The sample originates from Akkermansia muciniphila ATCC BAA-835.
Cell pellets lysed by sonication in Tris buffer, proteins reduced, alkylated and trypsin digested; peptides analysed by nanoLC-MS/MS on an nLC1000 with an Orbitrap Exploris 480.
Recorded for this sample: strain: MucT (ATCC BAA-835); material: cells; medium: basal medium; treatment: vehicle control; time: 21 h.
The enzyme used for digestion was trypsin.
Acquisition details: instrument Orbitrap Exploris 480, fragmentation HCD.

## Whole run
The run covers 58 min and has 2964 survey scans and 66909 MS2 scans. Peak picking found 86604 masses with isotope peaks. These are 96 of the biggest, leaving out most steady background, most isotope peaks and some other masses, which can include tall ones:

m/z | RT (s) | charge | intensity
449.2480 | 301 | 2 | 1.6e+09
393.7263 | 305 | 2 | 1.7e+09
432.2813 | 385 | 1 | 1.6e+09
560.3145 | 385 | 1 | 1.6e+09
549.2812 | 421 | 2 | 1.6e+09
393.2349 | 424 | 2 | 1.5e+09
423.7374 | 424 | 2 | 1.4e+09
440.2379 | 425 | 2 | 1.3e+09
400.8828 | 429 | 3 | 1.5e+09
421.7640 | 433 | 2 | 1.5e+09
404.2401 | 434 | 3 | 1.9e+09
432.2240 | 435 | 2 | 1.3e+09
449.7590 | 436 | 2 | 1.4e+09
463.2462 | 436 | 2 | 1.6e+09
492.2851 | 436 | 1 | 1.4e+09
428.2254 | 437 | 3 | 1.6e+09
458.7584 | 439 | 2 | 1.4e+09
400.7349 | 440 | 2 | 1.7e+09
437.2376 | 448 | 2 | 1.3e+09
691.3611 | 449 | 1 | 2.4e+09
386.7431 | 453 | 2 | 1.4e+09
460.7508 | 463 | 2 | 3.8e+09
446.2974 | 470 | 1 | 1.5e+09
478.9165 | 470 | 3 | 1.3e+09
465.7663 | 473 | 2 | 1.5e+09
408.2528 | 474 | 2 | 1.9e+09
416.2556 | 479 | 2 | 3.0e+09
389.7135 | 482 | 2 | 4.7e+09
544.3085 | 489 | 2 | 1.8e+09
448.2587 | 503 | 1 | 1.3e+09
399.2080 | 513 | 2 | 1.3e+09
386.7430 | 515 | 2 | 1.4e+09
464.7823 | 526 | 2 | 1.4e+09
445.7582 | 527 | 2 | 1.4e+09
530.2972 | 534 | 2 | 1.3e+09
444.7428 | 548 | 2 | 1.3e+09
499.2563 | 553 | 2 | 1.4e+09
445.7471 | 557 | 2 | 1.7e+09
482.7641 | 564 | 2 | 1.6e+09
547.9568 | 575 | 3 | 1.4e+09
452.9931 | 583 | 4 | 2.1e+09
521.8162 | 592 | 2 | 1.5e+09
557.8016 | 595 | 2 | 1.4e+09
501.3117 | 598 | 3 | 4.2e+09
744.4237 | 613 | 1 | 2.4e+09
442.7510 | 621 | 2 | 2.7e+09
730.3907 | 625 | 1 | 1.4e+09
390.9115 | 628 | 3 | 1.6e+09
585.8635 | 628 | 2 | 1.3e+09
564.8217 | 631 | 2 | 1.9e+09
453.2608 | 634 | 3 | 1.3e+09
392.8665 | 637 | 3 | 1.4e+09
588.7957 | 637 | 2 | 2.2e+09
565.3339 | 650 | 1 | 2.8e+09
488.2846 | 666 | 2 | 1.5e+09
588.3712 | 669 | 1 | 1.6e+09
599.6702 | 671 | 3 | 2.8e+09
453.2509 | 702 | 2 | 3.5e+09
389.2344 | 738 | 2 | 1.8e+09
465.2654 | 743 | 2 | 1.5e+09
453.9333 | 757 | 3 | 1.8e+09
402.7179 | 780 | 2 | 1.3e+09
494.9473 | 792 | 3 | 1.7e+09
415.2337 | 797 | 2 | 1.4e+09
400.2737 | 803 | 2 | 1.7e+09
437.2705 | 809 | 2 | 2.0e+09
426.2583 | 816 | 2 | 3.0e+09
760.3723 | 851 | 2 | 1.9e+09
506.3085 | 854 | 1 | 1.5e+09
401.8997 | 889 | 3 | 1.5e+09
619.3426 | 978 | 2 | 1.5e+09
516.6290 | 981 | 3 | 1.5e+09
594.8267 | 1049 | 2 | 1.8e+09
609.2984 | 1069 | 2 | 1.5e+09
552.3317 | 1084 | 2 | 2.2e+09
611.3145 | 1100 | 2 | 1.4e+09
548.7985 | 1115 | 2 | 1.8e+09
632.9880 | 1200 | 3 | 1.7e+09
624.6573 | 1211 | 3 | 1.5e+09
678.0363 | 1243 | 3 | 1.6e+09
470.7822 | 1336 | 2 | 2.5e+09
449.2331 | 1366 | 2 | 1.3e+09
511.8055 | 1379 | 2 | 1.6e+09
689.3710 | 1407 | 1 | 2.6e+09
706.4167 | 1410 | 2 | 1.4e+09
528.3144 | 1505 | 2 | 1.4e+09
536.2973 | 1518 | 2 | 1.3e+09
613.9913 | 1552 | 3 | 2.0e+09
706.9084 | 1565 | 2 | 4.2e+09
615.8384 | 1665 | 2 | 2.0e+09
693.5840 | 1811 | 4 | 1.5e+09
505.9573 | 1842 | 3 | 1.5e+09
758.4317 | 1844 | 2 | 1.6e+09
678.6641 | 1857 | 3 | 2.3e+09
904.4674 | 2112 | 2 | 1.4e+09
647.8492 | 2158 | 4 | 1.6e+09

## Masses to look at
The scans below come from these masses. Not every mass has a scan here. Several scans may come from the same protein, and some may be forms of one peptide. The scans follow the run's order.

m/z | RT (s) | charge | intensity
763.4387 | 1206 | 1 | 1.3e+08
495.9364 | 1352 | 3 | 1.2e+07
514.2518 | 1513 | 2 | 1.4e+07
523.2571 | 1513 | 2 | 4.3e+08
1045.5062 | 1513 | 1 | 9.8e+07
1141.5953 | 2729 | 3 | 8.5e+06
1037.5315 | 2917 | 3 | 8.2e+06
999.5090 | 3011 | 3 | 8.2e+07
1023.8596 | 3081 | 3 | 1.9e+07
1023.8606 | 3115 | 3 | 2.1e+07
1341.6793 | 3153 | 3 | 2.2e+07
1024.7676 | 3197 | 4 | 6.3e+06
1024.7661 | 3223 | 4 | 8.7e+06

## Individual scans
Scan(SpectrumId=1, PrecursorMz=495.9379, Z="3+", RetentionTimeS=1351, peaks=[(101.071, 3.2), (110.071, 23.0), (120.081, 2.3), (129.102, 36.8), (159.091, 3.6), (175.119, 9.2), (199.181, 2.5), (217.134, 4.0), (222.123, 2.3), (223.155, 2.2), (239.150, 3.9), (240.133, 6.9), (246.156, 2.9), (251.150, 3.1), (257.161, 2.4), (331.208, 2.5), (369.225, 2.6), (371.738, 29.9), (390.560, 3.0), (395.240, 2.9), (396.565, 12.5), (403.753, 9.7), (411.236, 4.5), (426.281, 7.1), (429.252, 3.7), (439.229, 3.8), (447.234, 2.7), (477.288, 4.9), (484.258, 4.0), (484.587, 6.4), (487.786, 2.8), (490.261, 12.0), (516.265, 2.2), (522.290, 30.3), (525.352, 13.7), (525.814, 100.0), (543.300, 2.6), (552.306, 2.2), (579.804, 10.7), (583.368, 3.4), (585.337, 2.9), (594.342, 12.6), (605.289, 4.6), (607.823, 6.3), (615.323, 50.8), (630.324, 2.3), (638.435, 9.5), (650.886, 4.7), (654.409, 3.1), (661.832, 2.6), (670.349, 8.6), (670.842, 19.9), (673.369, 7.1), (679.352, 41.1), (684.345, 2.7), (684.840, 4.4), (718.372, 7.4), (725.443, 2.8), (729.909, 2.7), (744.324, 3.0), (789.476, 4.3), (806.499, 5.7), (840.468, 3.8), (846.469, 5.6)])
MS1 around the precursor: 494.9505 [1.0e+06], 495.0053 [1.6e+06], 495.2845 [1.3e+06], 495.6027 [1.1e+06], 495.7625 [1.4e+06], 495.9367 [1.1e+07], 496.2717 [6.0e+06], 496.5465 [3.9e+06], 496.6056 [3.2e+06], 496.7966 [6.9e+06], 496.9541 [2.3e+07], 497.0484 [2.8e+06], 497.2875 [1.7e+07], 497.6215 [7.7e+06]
Identified fragments: imm Q = 101.071, b2-H2O++ = 120.081, imm W = 159.091, y1 = 175.119, b2-H2O = 239.150, b2-NH3 = 240.133, b2 = 257.161, y3 = 331.208, y7++ = 371.738, y8++ = 429.252, parent-NH3+++ = 490.261, y9++ = 522.290, y10++ = 579.804, y5-NH3 = 583.368, y11++ = 615.323, y6-NH3 = 654.409, y12-H2O++ = 670.349, y12-NH3++ = 670.842, y12++ = 679.352, y7-NH3 = 725.443, b6 = 744.324, y8-NH3 = 840.468
Matches:
#1 KQADWDAALRGVR, probability 0.99
Another precursor seems to contribute: ARVVVLLEEKKLTEEAR/4 at m/z 496.55, with y2 = 246.156, b4 = 426.281, b5 = 525.352, y5 = 605.289, b6 = 638.435, y6 = 718.372, y7 = 846.469

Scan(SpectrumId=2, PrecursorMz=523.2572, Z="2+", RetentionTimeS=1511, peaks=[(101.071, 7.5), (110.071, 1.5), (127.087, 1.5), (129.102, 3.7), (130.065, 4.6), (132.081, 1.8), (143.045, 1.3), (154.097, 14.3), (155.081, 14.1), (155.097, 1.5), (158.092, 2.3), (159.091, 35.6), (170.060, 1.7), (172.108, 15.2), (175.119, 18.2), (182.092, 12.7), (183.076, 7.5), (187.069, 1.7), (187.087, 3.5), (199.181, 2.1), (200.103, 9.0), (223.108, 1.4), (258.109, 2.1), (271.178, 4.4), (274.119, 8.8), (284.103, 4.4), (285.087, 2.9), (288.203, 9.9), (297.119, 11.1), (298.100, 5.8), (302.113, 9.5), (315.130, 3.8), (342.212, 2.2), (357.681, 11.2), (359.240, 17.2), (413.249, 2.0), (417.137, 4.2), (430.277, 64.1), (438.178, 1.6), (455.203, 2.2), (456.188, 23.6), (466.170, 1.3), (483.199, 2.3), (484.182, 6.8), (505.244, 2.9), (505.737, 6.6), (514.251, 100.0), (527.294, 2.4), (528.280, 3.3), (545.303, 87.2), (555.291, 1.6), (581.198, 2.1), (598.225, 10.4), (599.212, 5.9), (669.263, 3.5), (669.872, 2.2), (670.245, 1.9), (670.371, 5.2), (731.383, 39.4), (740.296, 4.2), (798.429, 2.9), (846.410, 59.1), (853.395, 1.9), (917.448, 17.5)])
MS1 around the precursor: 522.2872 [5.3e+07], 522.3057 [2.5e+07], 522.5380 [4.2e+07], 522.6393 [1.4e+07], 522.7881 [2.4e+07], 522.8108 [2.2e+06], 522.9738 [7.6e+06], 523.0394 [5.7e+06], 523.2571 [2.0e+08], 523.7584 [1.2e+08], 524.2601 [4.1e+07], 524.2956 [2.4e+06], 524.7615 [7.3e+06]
Identified fragments: a1 = 101.071, y1-NH3 = 158.092, imm W = 159.091, a2 = 172.108, y1 = 175.119, b2-H2O = 182.092, b2-NH3 = 183.076, internal AD = 187.069, b2 = 200.103, internal DAA = 258.109, y2-NH3 = 271.178, internal DW-CO = 274.119, y2 = 288.203, b3-H2O = 297.119, b3-NH3 = 298.100, internal DW = 302.113, b3 = 315.130, y3-NH3 = 342.212, y6-NH3++ = 357.681, y3 = 359.240, y4-NH3 = 413.249, internal DWD = 417.137, y4 = 430.277, b4-H2O = 483.199, b4-NH3 = 484.182, parent-H2O++ = 514.251, y5-H2O = 527.294, y5-NH3 = 528.280, y5 = 545.303, b5-H2O = 598.225, b5-NH3 = 599.212, b6-H2O = 669.263, b6-NH3 = 670.245, y6 = 731.383, b7-H2O = 740.296, y7 = 846.410, y8 = 917.448
Matches:
#1 QADWDAALR, probability 0.99

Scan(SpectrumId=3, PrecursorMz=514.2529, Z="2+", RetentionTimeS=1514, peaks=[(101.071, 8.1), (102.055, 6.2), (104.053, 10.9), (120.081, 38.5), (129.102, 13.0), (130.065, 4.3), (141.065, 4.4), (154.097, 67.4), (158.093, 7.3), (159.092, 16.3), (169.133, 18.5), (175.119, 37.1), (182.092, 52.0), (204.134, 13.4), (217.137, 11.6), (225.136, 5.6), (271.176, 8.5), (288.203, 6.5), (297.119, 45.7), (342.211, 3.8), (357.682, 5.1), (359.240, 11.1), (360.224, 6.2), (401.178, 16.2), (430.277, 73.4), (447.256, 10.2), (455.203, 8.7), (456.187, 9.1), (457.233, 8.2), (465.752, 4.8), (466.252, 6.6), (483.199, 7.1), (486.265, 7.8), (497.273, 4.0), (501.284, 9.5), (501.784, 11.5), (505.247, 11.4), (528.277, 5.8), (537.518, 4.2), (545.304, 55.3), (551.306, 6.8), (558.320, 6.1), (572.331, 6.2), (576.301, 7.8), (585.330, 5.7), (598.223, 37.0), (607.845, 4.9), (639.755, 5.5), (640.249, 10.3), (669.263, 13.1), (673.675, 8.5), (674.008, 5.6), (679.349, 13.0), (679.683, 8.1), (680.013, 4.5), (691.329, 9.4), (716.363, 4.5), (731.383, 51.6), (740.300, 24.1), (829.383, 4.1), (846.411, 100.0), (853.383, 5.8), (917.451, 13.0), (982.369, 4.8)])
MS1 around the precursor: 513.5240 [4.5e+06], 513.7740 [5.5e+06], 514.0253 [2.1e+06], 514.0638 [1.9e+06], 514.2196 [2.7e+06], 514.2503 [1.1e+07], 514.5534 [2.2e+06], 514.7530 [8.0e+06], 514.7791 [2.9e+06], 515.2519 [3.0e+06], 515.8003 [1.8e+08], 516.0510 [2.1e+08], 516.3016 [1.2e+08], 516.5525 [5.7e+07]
Identified fragments: no ion series assigned
Matches: no reliable match

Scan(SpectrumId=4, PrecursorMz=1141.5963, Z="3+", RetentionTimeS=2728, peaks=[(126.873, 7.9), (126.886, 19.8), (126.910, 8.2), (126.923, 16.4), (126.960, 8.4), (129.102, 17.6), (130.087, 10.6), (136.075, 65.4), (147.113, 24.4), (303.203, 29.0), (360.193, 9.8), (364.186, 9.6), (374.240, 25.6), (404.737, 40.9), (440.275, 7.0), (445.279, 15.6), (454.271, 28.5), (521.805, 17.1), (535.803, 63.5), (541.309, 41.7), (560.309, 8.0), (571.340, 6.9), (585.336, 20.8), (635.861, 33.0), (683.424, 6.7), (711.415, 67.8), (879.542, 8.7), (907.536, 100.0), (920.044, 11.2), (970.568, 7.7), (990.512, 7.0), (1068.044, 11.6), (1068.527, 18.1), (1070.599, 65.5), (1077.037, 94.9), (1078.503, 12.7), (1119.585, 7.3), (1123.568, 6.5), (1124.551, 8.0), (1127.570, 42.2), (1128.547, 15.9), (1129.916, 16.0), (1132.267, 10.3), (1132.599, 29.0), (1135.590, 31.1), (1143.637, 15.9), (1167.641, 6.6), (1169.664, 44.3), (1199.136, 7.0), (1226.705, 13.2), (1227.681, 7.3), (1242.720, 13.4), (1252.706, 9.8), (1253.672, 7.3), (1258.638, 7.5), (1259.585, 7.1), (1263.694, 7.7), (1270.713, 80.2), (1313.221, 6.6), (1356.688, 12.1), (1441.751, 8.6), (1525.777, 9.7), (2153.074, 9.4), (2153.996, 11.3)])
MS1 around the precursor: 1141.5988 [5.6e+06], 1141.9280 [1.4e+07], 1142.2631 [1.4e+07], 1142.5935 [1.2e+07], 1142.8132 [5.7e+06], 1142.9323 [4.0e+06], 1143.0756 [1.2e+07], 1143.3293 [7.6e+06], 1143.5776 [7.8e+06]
Identified fragments: a2 = 129.102, y1-NH3 = 130.087, imm Y = 136.075, y1 = 147.113, y3 = 303.203, internal PVY = 360.193, internal YVT = 364.186, y4 = 374.240, b8++ = 404.737, y5 = 445.279, b9++ = 454.271, b10++ = 535.803, b5 = 541.309, internal PVYVT = 560.309, b11++ = 585.336, b12++ = 635.861, a7 = 683.424, b7 = 711.415, a9 = 879.542, b9 = 907.536, y22-NH3++ = 1068.527, b10 = 1070.599, y22++ = 1077.037, parent-H2O+++ = 1135.590, b11 = 1169.664, a12 = 1242.720, b12-H2O = 1252.706, b12 = 1270.713, y27++ = 1356.688
Matches:
#1 GVRLDGLPVYVTPGSCGLGT[Dehydrated]LSM[Oxidation]FLNTCKAAGVK, probability 0.10
#2 GVRLDGLPVYVTPGSCGLGTLSM[Oxidation]FLNT[Dehydrated]CKAAGVK, probability 0.10
#3 GVRLDGLPVYVTPGS[Dehydrated]CGLGTLSM[Oxidation]FLNTCKAAGVK, probability 0.05
#4 GVRLDGLPVYVTPGSCGLGTLS[Dehydrated]M[Oxidation]FLNTCKAAGVK, probability 0.05

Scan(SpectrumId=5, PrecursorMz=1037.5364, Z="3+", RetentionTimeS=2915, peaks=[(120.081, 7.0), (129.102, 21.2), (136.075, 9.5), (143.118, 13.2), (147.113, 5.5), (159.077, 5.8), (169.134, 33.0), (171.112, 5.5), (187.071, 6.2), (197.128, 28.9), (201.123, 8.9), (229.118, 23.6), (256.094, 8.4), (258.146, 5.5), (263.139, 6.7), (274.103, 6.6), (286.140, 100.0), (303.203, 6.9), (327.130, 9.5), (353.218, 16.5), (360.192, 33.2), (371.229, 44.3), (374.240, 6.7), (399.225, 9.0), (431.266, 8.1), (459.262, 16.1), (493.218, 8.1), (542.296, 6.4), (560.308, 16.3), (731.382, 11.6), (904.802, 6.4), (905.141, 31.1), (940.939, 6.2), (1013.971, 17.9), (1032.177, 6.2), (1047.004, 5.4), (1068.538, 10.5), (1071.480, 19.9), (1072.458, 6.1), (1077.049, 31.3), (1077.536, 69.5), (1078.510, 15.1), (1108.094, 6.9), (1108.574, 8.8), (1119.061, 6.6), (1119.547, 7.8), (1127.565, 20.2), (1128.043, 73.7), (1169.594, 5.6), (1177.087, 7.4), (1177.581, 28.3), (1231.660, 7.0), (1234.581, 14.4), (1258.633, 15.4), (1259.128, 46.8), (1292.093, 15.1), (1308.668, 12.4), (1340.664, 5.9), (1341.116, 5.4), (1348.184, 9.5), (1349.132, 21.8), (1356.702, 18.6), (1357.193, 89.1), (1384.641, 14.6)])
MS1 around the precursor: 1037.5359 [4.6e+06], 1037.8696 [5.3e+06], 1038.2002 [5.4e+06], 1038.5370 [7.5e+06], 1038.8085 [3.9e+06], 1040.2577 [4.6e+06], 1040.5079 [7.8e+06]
Identified fragments: imm F = 120.081, y1-H2O = 129.102, imm Y = 136.075, y1 = 147.113, a2 = 201.123, b2 = 229.118, a3 = 258.146, b3 = 286.140, y3 = 303.203, internal PVY = 360.192, a4 = 371.229, y4 = 374.240, b4 = 399.225, internal PVYV = 459.262, internal PVYVT = 560.308, y22++ = 1077.049, y23-NH3++ = 1119.061, y23++ = 1127.565, y24++ = 1177.087, y25++ = 1258.633, y27-NH3++ = 1348.184, y27++ = 1356.702
Matches:
#1 LDGLPVYVTPGSCGLGT[Dehydrated]LSM[Oxidation]FLNTCKAAGVK, probability 0.10
#2 LDGLPVYVTPGSCGLGTLSM[Oxidation]FLNT[Dehydrated]CKAAGVK, probability 0.10
#3 LDGLPVYVTPGS[Dehydrated]CGLGTLSM[Oxidation]FLNTCKAAGVK, probability 0.05
#4 LDGLPVYVTPGSCGLGTLS[Dehydrated]M[Oxidation]FLNTCKAAGVK, probability 0.05

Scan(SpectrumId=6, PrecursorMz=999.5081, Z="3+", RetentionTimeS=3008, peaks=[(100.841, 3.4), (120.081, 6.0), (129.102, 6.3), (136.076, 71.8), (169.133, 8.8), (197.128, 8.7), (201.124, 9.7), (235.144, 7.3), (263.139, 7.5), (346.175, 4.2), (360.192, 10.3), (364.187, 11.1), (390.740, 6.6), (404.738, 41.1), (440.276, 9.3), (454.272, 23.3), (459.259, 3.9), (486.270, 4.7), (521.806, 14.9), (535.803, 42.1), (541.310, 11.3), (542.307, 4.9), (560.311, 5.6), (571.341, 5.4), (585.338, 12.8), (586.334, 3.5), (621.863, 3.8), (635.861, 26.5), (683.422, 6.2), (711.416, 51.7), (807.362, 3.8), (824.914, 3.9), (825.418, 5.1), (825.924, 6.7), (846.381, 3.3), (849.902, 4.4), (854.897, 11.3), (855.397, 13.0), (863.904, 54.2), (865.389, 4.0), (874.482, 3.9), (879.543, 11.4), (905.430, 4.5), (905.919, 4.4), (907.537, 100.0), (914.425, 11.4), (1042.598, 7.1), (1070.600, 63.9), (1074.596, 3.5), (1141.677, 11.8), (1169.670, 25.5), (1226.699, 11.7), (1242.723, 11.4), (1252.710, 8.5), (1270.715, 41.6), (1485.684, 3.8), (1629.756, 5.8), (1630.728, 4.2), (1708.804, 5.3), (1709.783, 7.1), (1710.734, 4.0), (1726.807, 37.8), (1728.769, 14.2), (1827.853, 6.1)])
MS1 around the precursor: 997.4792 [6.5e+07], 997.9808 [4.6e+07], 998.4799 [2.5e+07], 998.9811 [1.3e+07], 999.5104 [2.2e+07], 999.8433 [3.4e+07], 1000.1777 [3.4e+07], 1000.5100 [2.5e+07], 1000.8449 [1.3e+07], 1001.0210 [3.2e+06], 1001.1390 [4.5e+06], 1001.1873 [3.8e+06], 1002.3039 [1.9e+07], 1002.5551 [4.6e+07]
Identified fragments: imm F = 120.081, a2 = 129.102, imm Y = 136.076, internal PV-CO = 169.133, internal PV = 197.128, internal VT = 201.124, internal VY-CO = 235.144, internal VY = 263.139, internal YVT-H2O = 346.175, internal PVY = 360.192, internal YVT = 364.187, b8++ = 404.738, b9++ = 454.272, internal PVYV = 459.259, b10++ = 535.803, b5 = 541.310, internal PVYVT = 560.311, b11++ = 585.338, b12++ = 635.861, a7 = 683.422, b7 = 711.416, y17-H2O++ = 854.897, y17-NH3++ = 855.397, y17++ = 863.904, a9 = 879.543, y18-H2O++ = 905.430, y18-NH3++ = 905.919, b9 = 907.537, y18++ = 914.425, b10 = 1070.600, a11 = 1141.677, b11 = 1169.670, a12 = 1242.723, b12-H2O = 1252.710, b12 = 1270.715, y14 = 1485.684, y16 = 1629.756, y17-NH3 = 1709.783, y17 = 1726.807, y18 = 1827.853
Matches:
#1 GVRLDGLPVYVTPGSCGLGT[Dehydrated]LSM[Oxidation]FLNTCK, probability 0.15
#2 GVRLDGLPVYVTPGSCGLGTLSM[Oxidation]FLNT[Dehydrated]CK, probability 0.10
#3 GVRLDGLPVYVTPGSCGLGTLS[Dehydrated]M[Oxidation]FLNTCK, probability 0.05

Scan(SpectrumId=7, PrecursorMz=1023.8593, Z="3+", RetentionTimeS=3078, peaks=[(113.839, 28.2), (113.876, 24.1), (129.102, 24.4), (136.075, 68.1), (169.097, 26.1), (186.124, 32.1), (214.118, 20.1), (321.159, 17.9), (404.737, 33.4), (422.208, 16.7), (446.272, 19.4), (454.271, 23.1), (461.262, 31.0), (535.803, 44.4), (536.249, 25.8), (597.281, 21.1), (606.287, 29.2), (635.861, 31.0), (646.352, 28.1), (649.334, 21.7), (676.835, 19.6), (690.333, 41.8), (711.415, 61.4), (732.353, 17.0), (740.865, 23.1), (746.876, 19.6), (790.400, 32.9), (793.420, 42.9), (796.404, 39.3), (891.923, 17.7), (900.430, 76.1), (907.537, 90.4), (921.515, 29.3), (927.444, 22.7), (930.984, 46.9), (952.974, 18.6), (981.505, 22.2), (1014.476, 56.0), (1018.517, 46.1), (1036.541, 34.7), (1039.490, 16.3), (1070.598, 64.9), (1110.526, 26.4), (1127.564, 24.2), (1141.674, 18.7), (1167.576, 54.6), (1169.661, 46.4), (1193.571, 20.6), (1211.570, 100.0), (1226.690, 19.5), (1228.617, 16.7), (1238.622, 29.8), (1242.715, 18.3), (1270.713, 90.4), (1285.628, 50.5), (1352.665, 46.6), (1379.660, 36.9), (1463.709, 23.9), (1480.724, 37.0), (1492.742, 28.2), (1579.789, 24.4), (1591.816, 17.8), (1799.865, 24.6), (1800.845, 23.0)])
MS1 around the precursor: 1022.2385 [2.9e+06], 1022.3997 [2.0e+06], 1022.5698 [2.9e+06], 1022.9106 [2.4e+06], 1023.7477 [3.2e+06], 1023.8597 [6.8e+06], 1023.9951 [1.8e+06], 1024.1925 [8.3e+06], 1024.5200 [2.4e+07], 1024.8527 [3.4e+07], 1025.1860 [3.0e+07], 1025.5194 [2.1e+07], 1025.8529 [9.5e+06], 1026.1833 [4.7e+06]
Identified fragments: a2 = 129.102, imm Y = 136.075, y2 = 321.159, b8++ = 404.737, y3 = 422.208, b9++ = 454.271, b10++ = 535.803, y4 = 536.249, b12++ = 635.861, y5 = 649.334, b7 = 711.415, y6 = 796.404, y17-NH3++ = 891.923, y17++ = 900.430, b9 = 907.537, y7 = 927.444, y8 = 1014.476, b10 = 1070.598, y9-NH3 = 1110.526, y9 = 1127.564, a11 = 1141.674, b11 = 1169.661, y10-NH3 = 1211.570, y10 = 1228.617, a12 = 1242.715, b12 = 1270.713, y11 = 1285.628
Matches:
#1 GVRLDGLPVYVTPGSCGLGTLSMFLNTC[Propionamide]K, probability 0.75

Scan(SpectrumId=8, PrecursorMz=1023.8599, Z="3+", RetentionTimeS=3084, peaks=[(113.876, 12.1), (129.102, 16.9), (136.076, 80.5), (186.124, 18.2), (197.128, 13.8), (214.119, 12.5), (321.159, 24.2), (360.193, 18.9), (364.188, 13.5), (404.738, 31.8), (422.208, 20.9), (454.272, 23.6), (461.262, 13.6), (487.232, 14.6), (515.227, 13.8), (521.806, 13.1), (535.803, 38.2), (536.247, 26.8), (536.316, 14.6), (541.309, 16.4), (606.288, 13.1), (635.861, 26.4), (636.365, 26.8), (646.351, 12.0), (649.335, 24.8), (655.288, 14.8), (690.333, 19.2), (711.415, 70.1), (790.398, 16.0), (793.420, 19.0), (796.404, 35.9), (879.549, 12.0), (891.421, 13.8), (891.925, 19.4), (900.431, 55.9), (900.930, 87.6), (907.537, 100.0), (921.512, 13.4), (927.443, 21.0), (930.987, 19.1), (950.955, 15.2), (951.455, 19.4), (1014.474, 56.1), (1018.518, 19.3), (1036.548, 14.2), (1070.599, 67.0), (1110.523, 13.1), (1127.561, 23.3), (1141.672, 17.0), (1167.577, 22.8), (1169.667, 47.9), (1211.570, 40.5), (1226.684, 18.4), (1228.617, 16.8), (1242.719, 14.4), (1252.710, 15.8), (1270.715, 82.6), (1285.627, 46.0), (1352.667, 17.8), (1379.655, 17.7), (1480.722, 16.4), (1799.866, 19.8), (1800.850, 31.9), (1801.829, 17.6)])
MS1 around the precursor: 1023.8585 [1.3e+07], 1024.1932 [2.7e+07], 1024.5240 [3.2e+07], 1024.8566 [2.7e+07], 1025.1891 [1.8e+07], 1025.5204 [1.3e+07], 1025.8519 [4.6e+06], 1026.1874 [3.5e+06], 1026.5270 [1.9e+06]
Identified fragments: a2 = 129.102, imm Y = 136.076, internal PV = 197.128, y2 = 321.159, internal PVY = 360.193, internal YVT = 364.188, b8++ = 404.738, y3 = 422.208, b9++ = 454.272, internal PGSCGL = 515.227, b10++ = 535.803, y4 = 536.247, b5 = 541.309, y10-NH3++ = 606.288, b12++ = 635.861, b12++ 13C = 636.365, y5 = 649.335, b7 = 711.415, y6 = 796.404, y17-H2O++ = 891.421, y17-H2O++ 13C = 891.925, y17++ = 900.431, y17++ 13C = 900.930, b9 = 907.537, y7 = 927.443, y18++ = 950.955, y18++ 13C = 951.455, y8 = 1014.474, b10 = 1070.599, y9-NH3 = 1110.523, y9 = 1127.561, a11 = 1141.672, b11 = 1169.667, y10-NH3 = 1211.570, y10 = 1228.617, a12 = 1242.719, b12-H2O = 1252.710, b12 = 1270.715, y11 = 1285.627, y17 = 1799.866
Matches:
#1 GVRLDGLPVYVTPGSCGLGTLSMFLNTC[Propionamide]K, probability 0.75

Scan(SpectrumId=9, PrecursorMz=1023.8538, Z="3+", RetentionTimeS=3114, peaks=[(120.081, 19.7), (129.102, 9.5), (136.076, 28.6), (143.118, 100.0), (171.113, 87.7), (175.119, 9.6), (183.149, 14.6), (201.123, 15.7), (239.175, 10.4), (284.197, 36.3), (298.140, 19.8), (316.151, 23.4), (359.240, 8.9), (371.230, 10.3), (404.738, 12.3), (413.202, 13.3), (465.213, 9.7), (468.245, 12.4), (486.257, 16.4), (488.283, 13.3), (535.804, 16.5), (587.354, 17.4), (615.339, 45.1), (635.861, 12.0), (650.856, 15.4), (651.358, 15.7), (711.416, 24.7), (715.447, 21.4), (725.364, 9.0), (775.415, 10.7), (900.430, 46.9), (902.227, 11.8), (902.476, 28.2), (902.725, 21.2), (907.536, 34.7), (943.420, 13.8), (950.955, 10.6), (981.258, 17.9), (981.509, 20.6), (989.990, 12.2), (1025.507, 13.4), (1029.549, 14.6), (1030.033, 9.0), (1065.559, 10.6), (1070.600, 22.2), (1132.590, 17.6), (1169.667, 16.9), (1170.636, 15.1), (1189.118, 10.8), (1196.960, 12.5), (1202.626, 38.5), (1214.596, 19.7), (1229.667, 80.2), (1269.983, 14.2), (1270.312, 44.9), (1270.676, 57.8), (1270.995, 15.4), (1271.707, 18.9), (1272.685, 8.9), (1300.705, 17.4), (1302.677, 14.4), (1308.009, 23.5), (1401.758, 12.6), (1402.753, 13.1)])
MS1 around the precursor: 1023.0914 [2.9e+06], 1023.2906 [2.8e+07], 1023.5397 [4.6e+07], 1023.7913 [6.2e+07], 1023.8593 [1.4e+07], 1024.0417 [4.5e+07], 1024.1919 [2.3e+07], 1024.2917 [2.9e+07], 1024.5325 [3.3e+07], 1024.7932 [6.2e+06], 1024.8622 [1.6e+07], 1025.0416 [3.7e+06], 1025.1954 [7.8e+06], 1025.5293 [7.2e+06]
Identified fragments: imm F = 120.081, a2 = 129.102, imm Y = 136.076, b8++ = 404.738, y4 = 465.213, b10++ = 535.804, b12++ = 635.861, b7 = 711.416, y6 = 725.364, y17++ = 900.430, b9 = 907.536, y18++ = 950.955, b10 = 1070.600, b11 = 1169.667, y11 = 1214.596
Matches:
#1 GVRLDGLPVYVTPGSC[Propionamide]GLGTLSMFLNTCK, probability 0.35

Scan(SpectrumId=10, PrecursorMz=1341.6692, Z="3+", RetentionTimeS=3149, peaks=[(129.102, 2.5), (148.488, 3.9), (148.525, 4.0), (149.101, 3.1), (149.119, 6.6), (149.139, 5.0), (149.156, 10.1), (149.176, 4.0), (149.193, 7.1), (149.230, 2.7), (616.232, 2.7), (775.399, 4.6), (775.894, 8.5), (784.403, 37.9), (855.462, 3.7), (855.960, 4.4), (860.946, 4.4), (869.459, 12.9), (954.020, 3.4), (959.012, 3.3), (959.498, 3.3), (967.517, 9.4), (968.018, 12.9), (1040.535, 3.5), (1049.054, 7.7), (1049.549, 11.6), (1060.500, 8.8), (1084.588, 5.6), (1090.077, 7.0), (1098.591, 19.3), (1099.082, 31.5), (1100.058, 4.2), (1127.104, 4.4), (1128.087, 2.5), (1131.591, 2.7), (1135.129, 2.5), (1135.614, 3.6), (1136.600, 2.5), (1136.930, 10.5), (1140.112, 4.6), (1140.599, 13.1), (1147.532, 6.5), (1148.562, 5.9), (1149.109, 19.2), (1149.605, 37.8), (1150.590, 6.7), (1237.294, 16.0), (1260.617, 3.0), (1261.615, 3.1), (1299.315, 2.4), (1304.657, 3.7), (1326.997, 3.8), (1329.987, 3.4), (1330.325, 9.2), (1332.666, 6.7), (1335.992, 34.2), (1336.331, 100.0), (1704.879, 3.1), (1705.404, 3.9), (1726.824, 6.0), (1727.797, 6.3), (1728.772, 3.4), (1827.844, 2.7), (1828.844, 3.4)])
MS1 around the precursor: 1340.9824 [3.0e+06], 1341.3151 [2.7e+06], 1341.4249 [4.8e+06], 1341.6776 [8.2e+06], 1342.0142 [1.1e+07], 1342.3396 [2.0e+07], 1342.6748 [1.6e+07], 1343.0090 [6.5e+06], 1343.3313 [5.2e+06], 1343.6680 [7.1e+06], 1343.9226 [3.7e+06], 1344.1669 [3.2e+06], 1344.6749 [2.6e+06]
Identified fragments: y1-H2O = 129.102, b5 = 616.232, b14-H2O++ = 775.399, b14-NH3++ = 775.894, b14++ = 784.403, b16-NH3++ = 860.946, b16++ = 869.459, b18-NH3++ = 959.012, b18++ = 967.517, b18++ 13C = 968.018, b19-NH3++ = 1040.535, b19++ = 1049.054, b19++ 13C = 1049.549, b20-NH3++ = 1090.077, b20++ = 1098.591, b21-H2O++ = 1140.112, b21-NH3++ = 1140.599, b21++ = 1149.109, b21++ 13C = 1149.605, parent-NH3+++ = 1335.992, parent-NH3+++ 13C = 1336.331, y17 = 1726.824, y18 = 1827.844, y18 13C = 1828.844
Matches:
#1 QADWDAALRGVRLDGLPVYVTPGSCGLGT[Dehydrated]LSM[Oxidation]FLNTCK, probability 0.10
#2 QADWDAALRGVRLDGLPVYVTPGSCGLGTLSM[Oxidation]FLNT[Dehydrated]CK, probability 0.10
#3 QADWDAALRGVRLDGLPVYVTPGS[Dehydrated]CGLGTLSM[Oxidation]FLNTCK, probability 0.05
#4 QADWDAALRGVRLDGLPVYVTPGSCGLGTLS[Dehydrated]M[Oxidation]FLNTCK, probability 0.05

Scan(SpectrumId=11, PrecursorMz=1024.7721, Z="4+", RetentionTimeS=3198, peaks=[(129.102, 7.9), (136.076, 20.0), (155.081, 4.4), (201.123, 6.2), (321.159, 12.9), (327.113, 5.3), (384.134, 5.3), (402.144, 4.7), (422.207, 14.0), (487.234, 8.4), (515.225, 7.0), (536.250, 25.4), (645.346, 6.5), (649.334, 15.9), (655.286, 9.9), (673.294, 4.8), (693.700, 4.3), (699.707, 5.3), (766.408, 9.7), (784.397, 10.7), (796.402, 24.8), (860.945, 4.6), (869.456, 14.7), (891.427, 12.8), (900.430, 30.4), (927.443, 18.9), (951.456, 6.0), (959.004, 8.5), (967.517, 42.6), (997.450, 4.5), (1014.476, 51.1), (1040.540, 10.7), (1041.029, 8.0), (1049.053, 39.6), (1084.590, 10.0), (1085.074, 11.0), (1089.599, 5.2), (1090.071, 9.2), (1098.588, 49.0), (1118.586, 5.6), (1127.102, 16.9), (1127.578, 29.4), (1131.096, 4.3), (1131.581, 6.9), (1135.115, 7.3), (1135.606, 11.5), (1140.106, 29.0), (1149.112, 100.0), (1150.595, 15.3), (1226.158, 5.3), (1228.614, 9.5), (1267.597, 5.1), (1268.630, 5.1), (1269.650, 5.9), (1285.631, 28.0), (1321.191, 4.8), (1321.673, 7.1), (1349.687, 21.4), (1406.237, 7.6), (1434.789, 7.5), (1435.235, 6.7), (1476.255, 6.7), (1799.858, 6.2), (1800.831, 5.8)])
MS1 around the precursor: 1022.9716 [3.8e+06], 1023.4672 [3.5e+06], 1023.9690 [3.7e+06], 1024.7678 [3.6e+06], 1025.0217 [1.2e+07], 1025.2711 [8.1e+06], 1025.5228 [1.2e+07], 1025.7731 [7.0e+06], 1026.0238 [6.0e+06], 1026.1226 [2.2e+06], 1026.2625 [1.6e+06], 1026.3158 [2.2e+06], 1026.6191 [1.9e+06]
Identified fragments: y1-H2O = 129.102, imm Y = 136.076, internal PG = 155.081, internal VT = 201.123, y2 = 321.159, internal PGSCG = 402.144, y3 = 422.207, y4 = 536.250, b18+++ = 645.346, y5 = 649.334, b19+++ = 699.707, b21+++ = 766.408, b14++ = 784.397, y6 = 796.402, b16-NH3++ = 860.945, b16++ = 869.456, y17-H2O++ = 891.427, y17++ = 900.430, y7 = 927.443, b18-NH3++ = 959.004, b18++ = 967.517, y8-NH3 = 997.450, y8 = 1014.476, b19-NH3++ = 1040.540, b19++ = 1049.053, b20-NH3++ = 1090.071, b20++ = 1098.588, y9 = 1127.578, b21-H2O++ = 1140.106, b21++ = 1149.112, b23++ = 1226.158, y10 = 1228.614, y11-H2O = 1267.597, b24++ = 1269.650, y11 = 1285.631, b12-H2O = 1321.673, b26++ = 1349.687, b27++ = 1406.237, b13-H2O = 1434.789, b29-H2O++ = 1476.255, y17 = 1799.858
Matches:
#1 QADWDAALRGVRLDGLPVYVTPGSCGLGTLSMFLNTC[Propionamide]K, probability 0.75

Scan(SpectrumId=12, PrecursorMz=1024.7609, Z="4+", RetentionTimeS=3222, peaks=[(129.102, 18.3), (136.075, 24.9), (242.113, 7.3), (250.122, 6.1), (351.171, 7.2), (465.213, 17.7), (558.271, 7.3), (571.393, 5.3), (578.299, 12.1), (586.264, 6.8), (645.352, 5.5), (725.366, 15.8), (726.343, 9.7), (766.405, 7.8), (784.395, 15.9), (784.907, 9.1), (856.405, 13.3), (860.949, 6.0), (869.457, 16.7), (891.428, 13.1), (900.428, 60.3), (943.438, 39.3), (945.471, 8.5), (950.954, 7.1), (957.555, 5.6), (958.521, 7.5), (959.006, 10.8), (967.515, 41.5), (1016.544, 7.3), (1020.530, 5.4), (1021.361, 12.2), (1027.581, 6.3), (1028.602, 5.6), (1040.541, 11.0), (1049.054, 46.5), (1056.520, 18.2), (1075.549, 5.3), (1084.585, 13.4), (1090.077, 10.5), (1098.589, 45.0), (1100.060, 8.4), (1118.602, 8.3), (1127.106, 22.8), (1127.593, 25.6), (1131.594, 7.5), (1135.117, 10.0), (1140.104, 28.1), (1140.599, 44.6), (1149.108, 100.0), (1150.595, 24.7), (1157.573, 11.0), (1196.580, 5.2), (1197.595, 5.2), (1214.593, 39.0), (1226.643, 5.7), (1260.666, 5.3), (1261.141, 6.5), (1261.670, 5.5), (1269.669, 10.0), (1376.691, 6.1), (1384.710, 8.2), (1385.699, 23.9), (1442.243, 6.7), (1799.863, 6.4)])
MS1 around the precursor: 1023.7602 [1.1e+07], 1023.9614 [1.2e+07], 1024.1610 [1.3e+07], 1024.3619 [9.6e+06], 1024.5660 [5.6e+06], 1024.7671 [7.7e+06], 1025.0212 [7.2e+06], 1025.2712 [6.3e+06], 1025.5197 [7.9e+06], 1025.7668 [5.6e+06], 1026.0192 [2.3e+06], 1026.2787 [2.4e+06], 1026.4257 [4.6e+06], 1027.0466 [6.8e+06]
Identified fragments: y1-H2O = 129.102, imm Y = 136.075, internal PGS = 242.113, y2 = 250.122, y3 = 351.171, y4 = 465.213, y5 = 578.299, internal PGSC[Propionamide]GL = 586.264, b18+++ = 645.352, y6 = 725.366, b21+++ = 766.405, b14++ = 784.395, y7 = 856.405, b16-NH3++ = 860.949, b16++ = 869.457, y17-H2O++ = 891.428, y17++ = 900.428, y8 = 943.438, y18++ = 950.954, b18-H2O++ = 958.521, b18-NH3++ = 959.006, b18++ = 967.515, b19-NH3++ = 1040.541, b19++ = 1049.054, y9 = 1056.520, b20-NH3++ = 1090.077, b20++ = 1098.589, b21-H2O++ = 1140.104, b21-NH3++ = 1140.599, b21++ = 1149.108, y10 = 1157.573, y11-H2O = 1196.580, y11 = 1214.593, b24-H2O++ = 1260.666, b24-NH3++ = 1261.141, b24++ = 1269.669, b26-NH3++ = 1376.691, y13 = 1384.710, y17 = 1799.863
Matches:
#1 QADWDAALRGVRLDGLPVYVTPGSC[Propionamide]GLGTLSMFLNTCK, probability 0.35

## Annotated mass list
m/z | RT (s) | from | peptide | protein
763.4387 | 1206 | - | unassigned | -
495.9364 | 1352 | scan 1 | KQADWDAALRGVR | Methylmalonyl-CoA mutase (B2UNS9)
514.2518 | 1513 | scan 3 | unassigned | -
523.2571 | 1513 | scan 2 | QADWDAALR | Methylmalonyl-CoA mutase (B2UNS9)
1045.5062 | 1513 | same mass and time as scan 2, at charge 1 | QADWDAALR | Methylmalonyl-CoA mutase (B2UNS9)
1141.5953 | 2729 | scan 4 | GVRLDGLPVYVTPGSCGLGT[Dehydrated]LSM[Oxidation]FLNTCKAAGVK (only a guess) | Methylmalonyl-CoA mutase (B2UNS9), if the peptide is right
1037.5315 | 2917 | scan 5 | LDGLPVYVTPGSCGLGT[Dehydrated]LSM[Oxidation]FLNTCKAAGVK (only a guess) | Methylmalonyl-CoA mutase (B2UNS9), if the peptide is right
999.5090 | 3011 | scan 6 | GVRLDGLPVYVTPGSCGLGT[Dehydrated]LSM[Oxidation]FLNTCK (only a guess) | Methylmalonyl-CoA mutase (B2UNS9), if the peptide is right
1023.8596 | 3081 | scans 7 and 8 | GVRLDGLPVYVTPGSCGLGTLSMFLNTC[Propionamide]K (uncertain) | Methylmalonyl-CoA mutase (B2UNS9), if the peptide is right
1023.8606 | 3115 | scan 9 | GVRLDGLPVYVTPGSC[Propionamide]GLGTLSMFLNTCK (only a guess) | Methylmalonyl-CoA mutase (B2UNS9), if the peptide is right
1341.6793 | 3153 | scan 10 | QADWDAALRGVRLDGLPVYVTPGSCGLGT[Dehydrated]LSM[Oxidation]FLNTCK (only a guess) | Methylmalonyl-CoA mutase (B2UNS9), if the peptide is right
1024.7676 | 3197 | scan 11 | QADWDAALRGVRLDGLPVYVTPGSCGLGTLSMFLNTC[Propionamide]K (uncertain) | Methylmalonyl-CoA mutase (B2UNS9), if the peptide is right
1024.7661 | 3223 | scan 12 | QADWDAALRGVRLDGLPVYVTPGSC[Propionamide]GLGTLSMFLNTCK (only a guess) | Methylmalonyl-CoA mutase (B2UNS9), if the peptide is right

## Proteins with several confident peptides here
- Scans 1 and 2: 2 peptides of Methylmalonyl-CoA mutase (Amuc_1984, B2UNS9). These scans cover residues 130-142 of its 684 residues. Scans 4, 5, 6, 7, 8, 9, 10, 11 and 12 may belong here too.